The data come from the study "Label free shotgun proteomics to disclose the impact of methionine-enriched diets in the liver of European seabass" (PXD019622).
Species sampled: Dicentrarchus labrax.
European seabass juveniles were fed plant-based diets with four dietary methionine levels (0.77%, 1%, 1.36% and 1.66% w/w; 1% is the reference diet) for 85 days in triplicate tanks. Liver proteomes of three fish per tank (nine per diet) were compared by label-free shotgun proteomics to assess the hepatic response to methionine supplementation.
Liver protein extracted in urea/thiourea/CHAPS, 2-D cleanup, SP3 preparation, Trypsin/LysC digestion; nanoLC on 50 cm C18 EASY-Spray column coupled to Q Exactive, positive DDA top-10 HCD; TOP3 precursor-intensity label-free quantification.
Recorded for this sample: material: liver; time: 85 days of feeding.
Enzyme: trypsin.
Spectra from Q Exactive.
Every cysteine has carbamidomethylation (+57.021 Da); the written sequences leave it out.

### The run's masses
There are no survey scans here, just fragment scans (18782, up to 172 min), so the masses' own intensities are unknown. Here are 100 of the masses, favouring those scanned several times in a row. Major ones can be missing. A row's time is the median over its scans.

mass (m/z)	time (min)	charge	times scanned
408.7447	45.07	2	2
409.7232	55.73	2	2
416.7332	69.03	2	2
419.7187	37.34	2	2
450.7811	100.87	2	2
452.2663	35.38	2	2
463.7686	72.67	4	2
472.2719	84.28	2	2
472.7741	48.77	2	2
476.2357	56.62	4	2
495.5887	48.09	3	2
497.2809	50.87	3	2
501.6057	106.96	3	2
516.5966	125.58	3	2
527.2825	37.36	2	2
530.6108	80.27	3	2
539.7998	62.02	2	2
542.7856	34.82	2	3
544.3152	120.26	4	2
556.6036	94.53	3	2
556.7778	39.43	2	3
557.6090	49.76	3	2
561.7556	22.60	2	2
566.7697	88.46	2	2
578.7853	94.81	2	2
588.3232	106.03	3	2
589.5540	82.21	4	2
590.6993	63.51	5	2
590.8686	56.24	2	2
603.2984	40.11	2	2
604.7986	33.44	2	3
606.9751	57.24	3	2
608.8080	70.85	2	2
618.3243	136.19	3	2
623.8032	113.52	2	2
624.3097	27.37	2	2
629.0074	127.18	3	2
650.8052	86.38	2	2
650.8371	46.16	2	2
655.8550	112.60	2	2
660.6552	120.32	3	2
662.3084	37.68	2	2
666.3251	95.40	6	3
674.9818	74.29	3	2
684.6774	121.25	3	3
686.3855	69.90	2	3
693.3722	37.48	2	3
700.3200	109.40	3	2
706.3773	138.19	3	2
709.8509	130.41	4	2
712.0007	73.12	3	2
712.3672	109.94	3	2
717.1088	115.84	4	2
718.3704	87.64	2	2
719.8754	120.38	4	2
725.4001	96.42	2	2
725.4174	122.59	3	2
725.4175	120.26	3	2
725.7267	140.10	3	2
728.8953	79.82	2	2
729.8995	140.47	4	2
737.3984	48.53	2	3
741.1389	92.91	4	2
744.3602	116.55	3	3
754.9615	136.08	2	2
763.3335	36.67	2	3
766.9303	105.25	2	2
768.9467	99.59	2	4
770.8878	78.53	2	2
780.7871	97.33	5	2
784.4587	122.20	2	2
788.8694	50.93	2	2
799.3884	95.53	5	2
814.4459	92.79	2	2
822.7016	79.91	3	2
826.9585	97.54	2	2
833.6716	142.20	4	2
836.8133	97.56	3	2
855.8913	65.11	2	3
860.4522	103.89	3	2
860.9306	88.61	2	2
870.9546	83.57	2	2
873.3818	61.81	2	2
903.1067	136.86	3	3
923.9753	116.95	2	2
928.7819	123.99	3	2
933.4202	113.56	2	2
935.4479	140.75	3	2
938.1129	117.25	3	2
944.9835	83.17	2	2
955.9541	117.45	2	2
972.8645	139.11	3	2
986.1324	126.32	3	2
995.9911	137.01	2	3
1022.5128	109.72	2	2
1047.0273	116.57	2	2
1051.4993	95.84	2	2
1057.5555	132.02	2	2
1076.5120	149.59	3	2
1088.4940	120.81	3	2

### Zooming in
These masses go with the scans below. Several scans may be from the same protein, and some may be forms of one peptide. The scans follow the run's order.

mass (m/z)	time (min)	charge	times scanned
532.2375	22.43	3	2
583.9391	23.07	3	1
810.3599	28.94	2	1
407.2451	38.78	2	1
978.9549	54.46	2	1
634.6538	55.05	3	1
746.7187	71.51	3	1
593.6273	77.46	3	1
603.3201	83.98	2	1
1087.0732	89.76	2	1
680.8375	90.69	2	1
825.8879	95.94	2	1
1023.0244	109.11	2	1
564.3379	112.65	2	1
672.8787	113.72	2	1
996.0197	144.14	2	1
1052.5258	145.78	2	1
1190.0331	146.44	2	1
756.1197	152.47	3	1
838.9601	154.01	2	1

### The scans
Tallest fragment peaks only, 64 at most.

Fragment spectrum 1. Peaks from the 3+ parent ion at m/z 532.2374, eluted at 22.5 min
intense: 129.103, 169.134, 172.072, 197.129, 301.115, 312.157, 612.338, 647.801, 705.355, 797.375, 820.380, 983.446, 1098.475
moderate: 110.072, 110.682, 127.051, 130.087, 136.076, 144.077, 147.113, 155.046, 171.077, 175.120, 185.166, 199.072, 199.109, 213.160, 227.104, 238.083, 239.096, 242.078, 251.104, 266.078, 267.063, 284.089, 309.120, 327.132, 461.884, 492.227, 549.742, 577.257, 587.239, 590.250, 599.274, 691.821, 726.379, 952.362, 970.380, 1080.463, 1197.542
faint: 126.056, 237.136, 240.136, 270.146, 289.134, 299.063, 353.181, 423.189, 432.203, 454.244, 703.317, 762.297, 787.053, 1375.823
Best match: NGEPVDYDGDRTEK
Reliability: very strong, 99%
Peak identities:
- y1-18, 129.103
- y1-17, 130.087
- Y immonium, 136.076
- a2, 144.077
- y1, 147.113
- b2-17, 155.046
- internal PV-28, 169.134
- b2, 172.072
- internal PV, 197.129
- internal EP-28, 199.109
- internal EP, 227.104
- b3-17, 284.089
- b3, 301.115
- internal PVD, 312.157
- y6^2+, 353.181
- y11^3+, 432.203
- y8^2+, 492.227
- y9^2+, 549.742
- internal PVDYD, 590.250
- y10^2+, 599.274
- y11^2+, 647.801
- y12-18^2+, 703.317
- y6, 705.355
- y7, 820.380
- y8, 983.446
- y9-18, 1080.463
- y9, 1098.475
- y10, 1197.542

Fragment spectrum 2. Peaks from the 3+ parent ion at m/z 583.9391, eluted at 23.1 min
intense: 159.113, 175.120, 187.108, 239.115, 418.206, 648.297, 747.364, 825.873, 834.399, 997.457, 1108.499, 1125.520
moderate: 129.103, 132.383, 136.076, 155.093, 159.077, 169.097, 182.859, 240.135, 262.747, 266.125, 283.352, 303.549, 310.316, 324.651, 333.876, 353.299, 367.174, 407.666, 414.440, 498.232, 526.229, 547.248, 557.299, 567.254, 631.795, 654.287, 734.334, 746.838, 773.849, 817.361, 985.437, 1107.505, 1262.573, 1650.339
Best match: VSAETHQYSVTEQDR
Reliability: very strong, 99%
Peak identities:
- Y immonium, 136.076
- internal SA, 159.077
- a2, 159.113
- b2-18, 169.097
- y1, 175.120
- b2, 187.108
- internal TH, 239.115
- b3-18, 240.135
- internal HQ, 266.125
- y5^2+, 324.651
- internal THQ, 367.174
- y3, 418.206
- y12^3+, 498.232
- y4, 547.248
- y10^2+, 631.795
- y5, 648.297
- y12^2+, 746.838
- y6, 747.364
- y13-17^2+, 773.849
- y14^2+, 825.873
- y7, 834.399
- b9-18, 985.437
- y8, 997.457
- y9-18, 1107.505
- y9-17, 1108.499
- y9, 1125.520
- y10, 1262.573

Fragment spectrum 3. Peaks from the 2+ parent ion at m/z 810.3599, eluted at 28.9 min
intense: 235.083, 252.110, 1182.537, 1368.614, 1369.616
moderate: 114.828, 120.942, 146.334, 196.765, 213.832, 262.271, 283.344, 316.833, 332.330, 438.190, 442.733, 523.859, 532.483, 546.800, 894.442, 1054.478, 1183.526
Best match: NHWQCQYSNNIR
Reliability: strong, 90%
Peak identities:
- b2-17, 235.083
- b2, 252.110
- b3, 438.190
- y7, 894.442
- y8, 1054.478
- y9, 1182.537
- y10, 1368.614
- y10 iso1, 1369.616

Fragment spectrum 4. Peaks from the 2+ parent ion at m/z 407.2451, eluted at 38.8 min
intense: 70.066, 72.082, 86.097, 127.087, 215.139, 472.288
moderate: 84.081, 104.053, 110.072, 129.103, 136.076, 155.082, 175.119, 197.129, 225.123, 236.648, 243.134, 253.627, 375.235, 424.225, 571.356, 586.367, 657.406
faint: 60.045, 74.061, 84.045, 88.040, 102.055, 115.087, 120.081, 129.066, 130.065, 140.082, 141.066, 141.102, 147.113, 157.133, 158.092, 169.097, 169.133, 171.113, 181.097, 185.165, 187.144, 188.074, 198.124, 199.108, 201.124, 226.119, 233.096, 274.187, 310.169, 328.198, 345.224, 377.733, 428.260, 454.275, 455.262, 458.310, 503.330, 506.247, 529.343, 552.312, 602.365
Best match: EIVPTVR
Reliability: very strong, 98%
Peak identities:
- P immonium, 70.066
- V immonium, 72.082
- T immonium, 74.061
- E-18 immonium, 84.045
- L/I immonium, 86.097
- a1, 102.055
- y1-17, 158.092
- internal VP-28, 169.133
- internal PT-28, 171.113
- y1, 175.119
- internal PT-18, 181.097
- internal VP, 197.129
- internal PT, 199.108
- internal TV, 201.124
- a2, 215.139
- b2-18, 225.123
- y4^2+, 236.648
- b2, 243.134
- y2, 274.187
- y3, 375.235
- y4-18, 454.275
- y4-17, 455.262
- y4, 472.288
- y5, 571.356

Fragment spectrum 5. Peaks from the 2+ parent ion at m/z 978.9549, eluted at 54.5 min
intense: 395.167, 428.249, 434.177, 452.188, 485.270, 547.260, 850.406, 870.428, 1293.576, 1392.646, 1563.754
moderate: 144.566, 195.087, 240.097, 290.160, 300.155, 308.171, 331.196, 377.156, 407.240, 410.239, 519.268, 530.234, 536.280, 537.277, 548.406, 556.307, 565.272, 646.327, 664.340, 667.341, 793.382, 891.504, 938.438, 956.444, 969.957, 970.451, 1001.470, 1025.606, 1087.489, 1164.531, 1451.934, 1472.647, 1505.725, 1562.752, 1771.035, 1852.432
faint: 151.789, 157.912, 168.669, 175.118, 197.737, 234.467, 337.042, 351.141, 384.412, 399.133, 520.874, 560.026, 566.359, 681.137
Best match: EQHGIVEYMGEQAGPPSK
Reliability: strong, 90%
Peak identities:
- internal HG, 195.087
- b2-18, 240.097
- internal HGI, 308.171
- y3, 331.196
- b3-18, 377.156
- b3, 395.167
- internal HGIV, 407.240
- y4-18, 410.239
- y4, 428.249
- b4-18, 434.177
- b4, 452.188
- y5, 485.270
- a5, 537.277
- b5-18, 547.260
- y6, 556.307
- b5, 565.272
- b6-18, 646.327
- b6, 664.340
- y7-17, 667.341
- b7, 793.382
- y16^2+, 850.406
- y9, 870.428
- b8-18, 938.438
- b8, 956.444
- parent-18^2+, 969.957
- parent-17^2+, 970.451
- y10, 1001.470
- b9, 1087.489
- y11, 1164.531
- y12, 1293.576
- y13, 1392.646
- b13, 1472.647
- y14, 1505.725
- y15, 1562.752
- y15 iso1, 1563.754

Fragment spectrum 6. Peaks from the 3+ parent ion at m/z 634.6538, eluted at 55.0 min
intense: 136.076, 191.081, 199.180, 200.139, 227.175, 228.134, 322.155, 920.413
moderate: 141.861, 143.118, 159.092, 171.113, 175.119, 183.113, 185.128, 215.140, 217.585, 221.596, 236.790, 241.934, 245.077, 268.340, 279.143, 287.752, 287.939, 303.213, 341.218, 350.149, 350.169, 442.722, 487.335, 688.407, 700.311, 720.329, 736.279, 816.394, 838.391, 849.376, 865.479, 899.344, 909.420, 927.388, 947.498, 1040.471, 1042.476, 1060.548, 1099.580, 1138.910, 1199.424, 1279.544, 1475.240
Best match: LLLEEDENEESNAIKR
Reliability: strong, 90%
Peak identities:
- y1, 175.119
- a2, 199.180
- y3-17^2+, 200.139
- b2, 227.175
- y2, 303.213
- y4, 487.335
- y6, 688.407
- y14^2+, 838.391

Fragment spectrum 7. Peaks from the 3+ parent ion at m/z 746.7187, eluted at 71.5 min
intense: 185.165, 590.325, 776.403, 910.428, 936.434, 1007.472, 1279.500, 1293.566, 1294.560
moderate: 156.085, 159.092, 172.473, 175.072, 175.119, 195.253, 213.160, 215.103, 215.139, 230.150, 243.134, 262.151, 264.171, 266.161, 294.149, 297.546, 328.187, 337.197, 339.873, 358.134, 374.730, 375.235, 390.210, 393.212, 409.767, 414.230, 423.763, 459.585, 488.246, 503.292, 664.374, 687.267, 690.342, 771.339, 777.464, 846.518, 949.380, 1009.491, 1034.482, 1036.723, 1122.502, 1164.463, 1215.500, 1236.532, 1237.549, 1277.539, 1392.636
Best match: HKTPVIAVVGNDACWSQISR
Reliability: very strong, 99%
Peak identities:
- W immonium, 159.092
- y1, 175.119
- y2, 262.151
- b2, 266.161
- internal GNDA, 358.134
- y3, 375.235
- b8^2+, 423.763
- y4, 503.292
- y5, 590.325
- y6, 776.403
- b8, 846.518
- y7, 936.434
- y8, 1007.472
- y9, 1122.502
- y10, 1236.532
- y11, 1293.566
- y11 iso1, 1294.560
- y12, 1392.636

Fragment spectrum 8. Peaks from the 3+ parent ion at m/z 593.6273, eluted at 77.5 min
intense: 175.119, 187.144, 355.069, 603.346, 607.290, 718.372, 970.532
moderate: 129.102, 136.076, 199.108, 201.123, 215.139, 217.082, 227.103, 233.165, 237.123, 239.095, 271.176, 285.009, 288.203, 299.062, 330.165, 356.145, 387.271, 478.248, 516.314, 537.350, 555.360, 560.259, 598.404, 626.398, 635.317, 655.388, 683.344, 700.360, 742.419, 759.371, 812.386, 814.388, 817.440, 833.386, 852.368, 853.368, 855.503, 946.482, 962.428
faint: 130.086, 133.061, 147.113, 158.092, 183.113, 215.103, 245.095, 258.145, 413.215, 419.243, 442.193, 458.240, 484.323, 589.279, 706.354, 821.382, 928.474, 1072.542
Best match: KFAMEPEEVDSEVLR
Reliability: very strong, 99%
Peak identities:
- y1-17, 158.092
- y1, 175.119
- y2-17, 271.176
- y2, 288.203
- internal EPE, 356.145
- y3, 387.271
- b4, 478.248
- y4, 516.314
- b5-18, 589.279
- y5, 603.346
- b5, 607.290
- y6-18, 700.360
- y6, 718.372
- y7, 817.440
- b7, 833.386
- y8-18, 928.474
- y8, 946.482
- b8, 962.428

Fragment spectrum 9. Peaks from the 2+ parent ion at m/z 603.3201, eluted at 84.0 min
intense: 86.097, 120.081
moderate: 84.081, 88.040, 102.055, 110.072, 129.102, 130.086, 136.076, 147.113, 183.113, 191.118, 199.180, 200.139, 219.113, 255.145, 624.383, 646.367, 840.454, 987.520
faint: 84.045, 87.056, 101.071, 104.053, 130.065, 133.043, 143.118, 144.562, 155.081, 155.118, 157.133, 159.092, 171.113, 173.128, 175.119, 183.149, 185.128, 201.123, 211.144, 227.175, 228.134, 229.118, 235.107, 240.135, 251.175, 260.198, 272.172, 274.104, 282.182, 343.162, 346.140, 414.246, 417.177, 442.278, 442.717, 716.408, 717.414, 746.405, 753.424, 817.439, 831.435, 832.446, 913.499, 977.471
Best match: FAFSEPIAAPR
Reliability: very strong, 99%
Peak identities:
- E-18 immonium, 84.045
- L/I immonium, 86.097
- E immonium, 102.055
- F immonium, 120.081
- internal IA-28, 157.133
- y1, 175.119
- internal PI-28, 183.149
- internal IA, 185.128
- a2, 191.118
- internal PI, 211.144
- b2, 219.113
- internal FS, 235.107
- internal AAP, 240.135
- y2-17, 255.145
- y2, 272.172
- internal PIA, 282.182
- y4, 414.246
- y6, 624.383
- y7, 753.424
- y8, 840.454
- y9, 987.520

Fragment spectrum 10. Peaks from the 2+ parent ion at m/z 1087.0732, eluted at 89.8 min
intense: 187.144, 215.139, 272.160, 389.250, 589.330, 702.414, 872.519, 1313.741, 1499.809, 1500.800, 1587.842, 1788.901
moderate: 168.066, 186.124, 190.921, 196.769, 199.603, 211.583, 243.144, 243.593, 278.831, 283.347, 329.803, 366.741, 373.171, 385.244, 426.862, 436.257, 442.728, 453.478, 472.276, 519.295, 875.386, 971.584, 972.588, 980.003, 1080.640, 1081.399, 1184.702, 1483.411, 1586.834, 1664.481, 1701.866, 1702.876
Best match: TLGLSDSGEEVNVGILAEGGKK
Reliability: very strong, 99%
Peak identities:
- internal GK, 186.124
- a2, 187.144
- b2, 215.139
- internal GGK, 243.144
- b3, 272.160
- internal GLSD, 373.171
- b4, 385.244
- y4, 389.250
- b5, 472.276
- y6, 589.330
- y7, 702.414
- y9, 872.519
- y10, 971.584
- y20^2+, 980.003
- y12, 1184.702
- y13, 1313.741
- y15, 1499.809
- y15 iso1, 1500.800
- y16, 1586.834
- y16 iso1, 1587.842
- y17, 1701.866
- y17 iso1, 1702.876
- y18, 1788.901

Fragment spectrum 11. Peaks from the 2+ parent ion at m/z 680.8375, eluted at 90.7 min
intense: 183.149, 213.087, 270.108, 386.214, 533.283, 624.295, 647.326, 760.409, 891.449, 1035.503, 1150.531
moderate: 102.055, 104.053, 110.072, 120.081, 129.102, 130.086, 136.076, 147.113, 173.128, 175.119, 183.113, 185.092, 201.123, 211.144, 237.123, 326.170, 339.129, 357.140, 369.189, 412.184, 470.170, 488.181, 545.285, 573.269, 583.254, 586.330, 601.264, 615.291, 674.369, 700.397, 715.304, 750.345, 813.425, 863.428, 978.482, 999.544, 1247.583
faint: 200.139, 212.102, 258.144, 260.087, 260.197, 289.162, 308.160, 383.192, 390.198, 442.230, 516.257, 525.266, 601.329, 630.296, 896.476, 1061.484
Best match: LPDGSMLNFPNR
Reliability: very strong, 99%
Peak identities:
- M immonium, 104.053
- F immonium, 120.081
- y1, 175.119
- a2, 183.149
- internal PD-28, 185.092
- b2, 211.144
- internal PN, 212.102
- internal PD, 213.087
- internal DGS, 260.087
- internal PDG, 270.108
- y2, 289.162
- b3-18, 308.160
- b3, 326.170
- internal PDGS, 357.140
- y3-17, 369.189
- b4, 383.192
- y3, 386.214
- internal PDGSM, 488.181
- y4-17, 516.257
- y4, 533.283
- a6, 573.269
- b6-18, 583.254
- b6, 601.264
- y11-18^2+, 615.291
- y11^2+, 624.295
- y5-17, 630.296
- y5, 647.326
- y6, 760.409
- y7, 891.449
- y8, 978.482
- y9, 1035.503
- y10, 1150.531
- y11, 1247.583

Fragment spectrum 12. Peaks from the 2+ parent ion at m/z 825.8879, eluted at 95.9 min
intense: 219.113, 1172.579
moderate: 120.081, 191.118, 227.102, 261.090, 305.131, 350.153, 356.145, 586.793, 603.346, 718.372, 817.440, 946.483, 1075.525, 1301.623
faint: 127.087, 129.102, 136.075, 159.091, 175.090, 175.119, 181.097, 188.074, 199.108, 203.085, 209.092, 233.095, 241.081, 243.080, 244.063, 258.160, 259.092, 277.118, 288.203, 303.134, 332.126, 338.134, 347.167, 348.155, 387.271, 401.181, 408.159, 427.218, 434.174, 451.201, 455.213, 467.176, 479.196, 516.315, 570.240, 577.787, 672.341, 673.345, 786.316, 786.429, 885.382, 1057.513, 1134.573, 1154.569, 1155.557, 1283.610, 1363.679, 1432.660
Compared with scan 8, this peptide measures about 128.10 Da lighter. Shared peaks include scan 8's y1, y2, y3, y4, y5, y6, y7 and y8. Moved by the same mass: that scan's b4 to 350.153 (b3 here), b5 to 479.196 (b4 here).
Best match: FAMEPEEVDSEVLR
Reliability: very strong, 99%
Peak identities:
- F immonium, 120.081
- internal AM-28, 175.090
- y1, 175.119
- a2, 191.118
- internal EP-28, 199.108
- internal AM, 203.085
- internal EP-18, 209.092
- b2, 219.113
- internal EP, 227.102
- internal ME-28, 233.095
- internal EE-18, 241.081
- internal ME-18, 243.080
- internal EE, 259.092
- internal ME, 261.090
- y2, 288.203
- internal AME, 332.126
- internal EPE-18, 338.134
- b3, 350.153
- internal EPE, 356.145
- y3, 387.271
- a4, 451.201
- internal PEEV, 455.213
- b4, 479.196
- y4, 516.315
- internal PEEVD, 570.240
- y10-18^2+, 577.787
- y10^2+, 586.793
- y5, 603.346
- y6, 718.372
- y7, 817.440
- y8, 946.483
- y9-18, 1057.513
- y9, 1075.525
- y10-18, 1154.569
- y10-17, 1155.557
- y10, 1172.579
- y11-18, 1283.610
- y11, 1301.623
- y12, 1432.660

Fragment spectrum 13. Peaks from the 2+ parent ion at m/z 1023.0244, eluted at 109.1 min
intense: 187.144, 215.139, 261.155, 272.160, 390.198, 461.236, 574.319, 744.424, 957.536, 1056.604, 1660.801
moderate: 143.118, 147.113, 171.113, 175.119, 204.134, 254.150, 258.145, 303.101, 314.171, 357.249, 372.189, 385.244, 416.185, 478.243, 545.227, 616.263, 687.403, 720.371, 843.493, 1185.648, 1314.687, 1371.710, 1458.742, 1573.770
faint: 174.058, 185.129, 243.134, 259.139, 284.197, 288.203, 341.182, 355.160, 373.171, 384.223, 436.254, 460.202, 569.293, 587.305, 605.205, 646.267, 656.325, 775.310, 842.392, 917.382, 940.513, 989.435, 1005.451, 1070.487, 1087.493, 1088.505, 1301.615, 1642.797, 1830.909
Against scan 10, this peptide measures about 128.10 Da lighter. The peaks in common include that scan's b2, b3 and b4. Shifted by that mass: scan 10's y4 to 261.155 (y3 here), y6 to 461.236 (y5 here), y7 to 574.319 (y6 here), y9 to 744.424 (y8 here), y10 to 843.493 (y9 here).
Best match: TLGLSDSGEEVNVGILAEGGK
Reliability: very strong, 99%
Peak identities:
- internal LG-28, 143.118
- y1, 147.113
- internal LG, 171.113
- internal LA, 185.129
- a2, 187.144
- y2, 204.134
- b2, 215.139
- b3-18, 254.150
- internal GLS, 258.145
- y3, 261.155
- b3, 272.160
- internal LGL, 284.197
- internal LAE, 314.171
- a4, 357.249
- y4-18, 372.189
- y4-17, 373.171
- internal NVGI, 384.223
- b4, 385.244
- y4, 390.198
- y5, 461.236
- b6-18, 569.293
- y6, 574.319
- b6, 587.305
- b7-18, 656.325
- y7, 687.403
- y8, 744.424
- b9-18, 842.392
- y9, 843.493
- y10-17, 940.513
- y10, 957.536
- b10, 989.435
- y11, 1056.604
- b11, 1088.505
- y12, 1185.648
- b13, 1301.615
- y13, 1314.687
- y14, 1371.710
- y15, 1458.742
- y16, 1573.770
- y17-18, 1642.797
- y17, 1660.801
- y19, 1830.909

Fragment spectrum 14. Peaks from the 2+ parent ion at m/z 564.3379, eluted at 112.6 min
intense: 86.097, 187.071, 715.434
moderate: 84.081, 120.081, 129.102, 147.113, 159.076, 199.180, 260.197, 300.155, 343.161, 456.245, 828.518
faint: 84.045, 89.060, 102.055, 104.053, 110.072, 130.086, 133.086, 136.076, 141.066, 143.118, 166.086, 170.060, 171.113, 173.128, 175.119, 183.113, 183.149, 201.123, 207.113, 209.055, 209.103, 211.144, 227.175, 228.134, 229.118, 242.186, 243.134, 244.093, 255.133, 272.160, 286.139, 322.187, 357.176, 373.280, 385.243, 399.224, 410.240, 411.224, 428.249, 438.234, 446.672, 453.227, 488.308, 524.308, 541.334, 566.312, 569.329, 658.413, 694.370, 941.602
Best match: GELIGGLDILK
Reliability: very strong, 99%
Peak identities:
- E-18 immonium, 84.045
- K-17 immonium, 84.081
- L/I immonium, 86.097
- E immonium, 102.055
- y1-18, 129.102
- y1-17, 130.086
- internal IG-28, 143.118
- y1, 147.113
- a2, 159.076
- internal IG, 171.113
- b2, 187.071
- internal LI-28, 199.180
- internal LD-28, 201.123
- internal LI, 227.175
- internal IGG, 228.134
- internal LD, 229.118
- y2-18, 242.186
- internal EL, 243.134
- y2, 260.197
- a3, 272.160
- internal GLD, 286.139
- b3, 300.155
- internal GGLD, 343.161
- y3, 373.280
- internal GLDI, 399.224
- y4, 488.308
- y6, 658.413
- y7, 715.434
- y8, 828.518
- y9, 941.602

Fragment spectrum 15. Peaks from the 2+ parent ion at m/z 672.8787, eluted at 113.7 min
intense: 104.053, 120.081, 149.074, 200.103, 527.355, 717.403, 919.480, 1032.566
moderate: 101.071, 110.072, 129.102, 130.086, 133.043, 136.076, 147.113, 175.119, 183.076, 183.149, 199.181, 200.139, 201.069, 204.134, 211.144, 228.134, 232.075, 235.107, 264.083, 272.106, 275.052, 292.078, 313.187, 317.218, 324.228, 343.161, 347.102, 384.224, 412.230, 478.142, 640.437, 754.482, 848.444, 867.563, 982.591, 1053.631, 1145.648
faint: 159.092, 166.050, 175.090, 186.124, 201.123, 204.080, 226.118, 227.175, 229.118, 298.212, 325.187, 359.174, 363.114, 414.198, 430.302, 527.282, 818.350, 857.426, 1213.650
Best match: AQILAMPQFGLR
Reliability: very strong, 99%
Peak identities:
- Q immonium, 101.071
- M immonium, 104.053
- F immonium, 120.081
- y1, 175.119
- b2-17, 183.076
- b2, 200.103
- internal ILA, 298.212
- b3, 313.187
- y6, 717.403
- y7, 848.444
- y8, 919.480
- y9, 1032.566
- y10, 1145.648

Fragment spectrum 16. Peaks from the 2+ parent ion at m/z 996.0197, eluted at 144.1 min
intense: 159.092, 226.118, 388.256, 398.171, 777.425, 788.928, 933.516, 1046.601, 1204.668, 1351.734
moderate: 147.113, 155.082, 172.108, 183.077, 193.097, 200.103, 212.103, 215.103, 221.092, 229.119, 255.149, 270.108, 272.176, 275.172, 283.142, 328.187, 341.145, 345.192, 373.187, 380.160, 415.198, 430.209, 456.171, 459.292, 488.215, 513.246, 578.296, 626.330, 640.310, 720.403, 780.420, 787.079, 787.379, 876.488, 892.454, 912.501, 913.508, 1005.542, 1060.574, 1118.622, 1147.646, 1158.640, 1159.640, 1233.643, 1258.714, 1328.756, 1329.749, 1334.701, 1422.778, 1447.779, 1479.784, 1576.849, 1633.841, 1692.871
Best match: WLDPGAFGTLGVGGGFALGAK
Reliability: very strong, 99%
Peak identities:
- y1, 147.113
- internal PG, 155.082
- W immonium, 159.092
- internal PGA, 226.118
- internal LD, 229.119
- internal DPG, 270.108
- a2, 272.176
- y3, 275.172
- internal DPGA, 341.145
- internal PGAF, 373.187
- y4, 388.256
- b3, 415.198
- internal PGAFG, 430.209
- y5, 459.292
- b6, 640.310
- y8, 720.403
- y9, 777.425
- y18-17^2+, 780.420
- b7, 787.379
- y18^2+, 788.928
- y10, 876.488
- y11, 933.516
- y12, 1046.601
- y13, 1147.646
- y14, 1204.668
- y15-17, 1334.701
- y15, 1351.734
- y16, 1422.778
- y17, 1479.784
- y18, 1576.849

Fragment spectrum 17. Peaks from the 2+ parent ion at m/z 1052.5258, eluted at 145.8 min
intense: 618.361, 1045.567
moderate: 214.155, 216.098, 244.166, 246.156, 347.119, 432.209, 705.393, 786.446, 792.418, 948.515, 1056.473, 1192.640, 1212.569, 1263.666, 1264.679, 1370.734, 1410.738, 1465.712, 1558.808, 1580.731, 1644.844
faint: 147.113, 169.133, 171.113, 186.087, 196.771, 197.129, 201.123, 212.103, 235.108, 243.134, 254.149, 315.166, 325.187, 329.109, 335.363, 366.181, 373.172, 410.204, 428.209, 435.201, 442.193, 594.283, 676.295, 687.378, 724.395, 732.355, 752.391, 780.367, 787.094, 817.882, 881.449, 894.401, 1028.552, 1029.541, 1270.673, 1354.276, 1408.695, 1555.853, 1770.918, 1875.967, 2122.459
Best match: SSDGLSFFAFPGVSSPNLFK
Reliability: very strong, 99%
Peak identities:
- y1, 147.113
- internal GL, 171.113
- internal LS, 201.123
- internal PN, 212.103
- internal SF, 235.108
- internal PGV, 254.149
- internal PNL, 325.187
- b4-18, 329.109
- b4, 347.119
- internal FFA, 366.181
- internal SDGL, 373.172
- b5-18, 442.193
- y5, 618.361
- b7-18, 676.295
- y6-18, 687.378
- y6, 705.393
- y7, 792.418
- b9-18, 894.401
- y9, 948.515
- y10, 1045.567
- y11, 1192.640
- y12, 1263.666
- y12 iso1, 1264.679
- y13, 1410.738
- y15, 1644.844

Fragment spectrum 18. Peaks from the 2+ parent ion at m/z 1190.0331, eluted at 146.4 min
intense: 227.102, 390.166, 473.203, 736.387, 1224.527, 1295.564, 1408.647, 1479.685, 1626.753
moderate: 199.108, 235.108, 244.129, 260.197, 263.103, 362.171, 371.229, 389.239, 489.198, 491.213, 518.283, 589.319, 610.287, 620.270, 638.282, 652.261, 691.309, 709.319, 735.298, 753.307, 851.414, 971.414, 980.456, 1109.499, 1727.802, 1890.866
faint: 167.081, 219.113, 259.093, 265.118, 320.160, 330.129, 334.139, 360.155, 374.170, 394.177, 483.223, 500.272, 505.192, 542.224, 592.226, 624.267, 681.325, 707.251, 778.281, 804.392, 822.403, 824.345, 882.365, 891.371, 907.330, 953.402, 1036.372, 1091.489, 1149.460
Best match: DFPEYTFAIADEEDFAEELK
Reliability: very strong, 99%
Peak identities:
- internal PE-28, 199.108
- internal FA, 219.113
- internal PE, 227.102
- a2, 235.108
- internal EE, 259.093
- y2, 260.197
- b2, 263.103
- internal YT, 265.118
- internal TFA, 320.160
- internal AEE, 330.129
- internal DFA, 334.139
- b3, 360.155
- y3-18, 371.229
- internal FPE, 374.170
- y3, 389.239
- internal PEY, 390.166
- internal YTFA, 483.223
- b4, 489.198
- internal PEYT, 491.213
- y4-18, 500.272
- y4, 518.283
- y5, 589.319
- a5, 624.267
- internal PEYTF, 638.282
- b5, 652.261
- internal PEYTFA, 709.319
- b6-18, 735.298
- y6, 736.387
- b6, 753.307
- y7, 851.414
- b7-18, 882.365
- b8-18, 953.402
- b8, 971.414
- y8, 980.456
- y9-18, 1091.489
- y9, 1109.499
- y10, 1224.527
- y11, 1295.564
- y12, 1408.647
- y13, 1479.685
- y14, 1626.753
- y15, 1727.802
- y16, 1890.866

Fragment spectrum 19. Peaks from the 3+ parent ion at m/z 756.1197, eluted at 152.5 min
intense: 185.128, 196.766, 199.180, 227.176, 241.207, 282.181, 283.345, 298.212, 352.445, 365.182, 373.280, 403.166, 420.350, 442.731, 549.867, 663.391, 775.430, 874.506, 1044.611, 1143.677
Best match: IIPAIATTTAAVVGLVCLELIK
Reliability: strong, 90%
Peak identities:
- internal AI, 185.128
- a2, 199.180
- b2, 227.176
- internal IPA, 282.181
- y3, 373.280
- internal CLE, 403.166
- y6, 775.430
- y7, 874.506
- y9, 1044.611
- y10, 1143.677

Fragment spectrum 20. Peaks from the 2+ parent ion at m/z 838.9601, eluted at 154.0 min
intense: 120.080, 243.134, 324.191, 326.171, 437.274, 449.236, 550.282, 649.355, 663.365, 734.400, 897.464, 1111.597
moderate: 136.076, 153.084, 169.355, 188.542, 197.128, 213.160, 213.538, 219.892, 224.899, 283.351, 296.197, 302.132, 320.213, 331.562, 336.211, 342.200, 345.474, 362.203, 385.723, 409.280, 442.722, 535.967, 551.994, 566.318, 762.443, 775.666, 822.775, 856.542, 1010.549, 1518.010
Best match: [-17.0265]-QIVLETLYALTSNTK
Reliability: very strong, 99%
Peak identities:
- Y immonium, 136.076
- a2, 197.128
- internal IV, 213.160
- internal LE, 243.134
- a3, 296.197
- b3, 324.191
- internal VLE, 342.200
- y3, 362.203
- a4, 409.280
- b4, 437.274
- y4, 449.236
- y5, 550.282
- b5, 566.318
- b6-18, 649.355
- y6, 663.365
- y7, 734.400
- b7-18, 762.443
- y8, 897.464
- y9, 1010.549
- y10, 1111.597

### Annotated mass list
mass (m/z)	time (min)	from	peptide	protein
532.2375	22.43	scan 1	NGEPVDYDGDRTEK	PDIA4
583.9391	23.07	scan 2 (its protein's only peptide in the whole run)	VSAETHQYSVTEQDR	Endoplasmic reticulum-Golgi intermediate compartment protein (A0A8C4F303) (rests on one peptide)
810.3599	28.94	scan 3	NHWQCQYSNNIR	E1 ubiquitin-activating enzyme (A0A8C4HKC1)
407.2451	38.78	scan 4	EIVPTVR	2-hydroxyacyl-CoA lyase 2 (A0A8C4EM05)
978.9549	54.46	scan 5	EQHGIVEYMGEQAGPPSK	PDIA4
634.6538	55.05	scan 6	LLLEEDENEESNAIKR	J domain-containing protein (A0A8P4K5E8)
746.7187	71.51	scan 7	HKTPVIAVVGNDACWSQISR	2-hydroxyacyl-CoA lyase 2 (A0A8C4EM05)
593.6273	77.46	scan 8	KFAMEPEEVDSEVLR	PDIA4
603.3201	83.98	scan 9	FAFSEPIAAPR	E1 ubiquitin-activating enzyme (A0A8C4HKC1)
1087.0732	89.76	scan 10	TLGLSDSGEEVNVGILAEGGKK	PDIA4
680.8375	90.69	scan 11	LPDGSMLNFPNR	lgals2b
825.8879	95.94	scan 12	FAMEPEEVDSEVLR	PDIA4
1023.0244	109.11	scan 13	TLGLSDSGEEVNVGILAEGGK	PDIA4
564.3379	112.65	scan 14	GELIGGLDILK	Glutaredoxin domain-containing protein (A0A8C4EST9)
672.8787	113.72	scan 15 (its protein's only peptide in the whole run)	AQILAMPQFGLR	phosphoinositide 5-phosphatase (A0A8C4F5I7) (rests on one peptide)
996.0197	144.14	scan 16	WLDPGAFGTLGVGGGFALGAK	2-hydroxyacyl-CoA lyase 2 (A0A8C4EM05)
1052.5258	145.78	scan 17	SSDGLSFFAFPGVSSPNLFK	Heme oxygenase (A1YVV0)
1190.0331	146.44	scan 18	DFPEYTFAIADEEDFAEELK	PDIA4
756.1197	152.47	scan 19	IIPAIATTTAAVVGLVCLELIK	E1 ubiquitin-activating enzyme (A0A8C4HKC1)
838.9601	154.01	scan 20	[-17.0265]-QIVLETLYALTSNTK	J domain-containing protein (A0A8P4K5E8)

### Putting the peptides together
- Scans 1, 5, 8, 10, 12, 13 and 18: 7 peptides of Protein disulfide-isomerase A4 (PDIA4, E6ZII6). These scans cover residues 143-156, 269-286 and 442-497 of its 643 residues.
- Scans 3, 9 and 19: 3 peptides of E1 ubiquitin-activating enzyme (A0A8C4HKC1). These scans cover residues 738-749, 915-936 and 959-969 of its 1083 residues.
- Scans 4, 7 and 16: 3 peptides of 2-hydroxyacyl-CoA lyase 2 (A0A8C4EM05). These scans cover residues 184-190, 487-507 and 537-556 of its 632 residues.
- Scans 6 and 20: 2 peptides of J domain-containing protein (LOC127369371, A0A8P4K5E8). These scans cover residues 850-865 and 1863-1877 of its 2272 residues.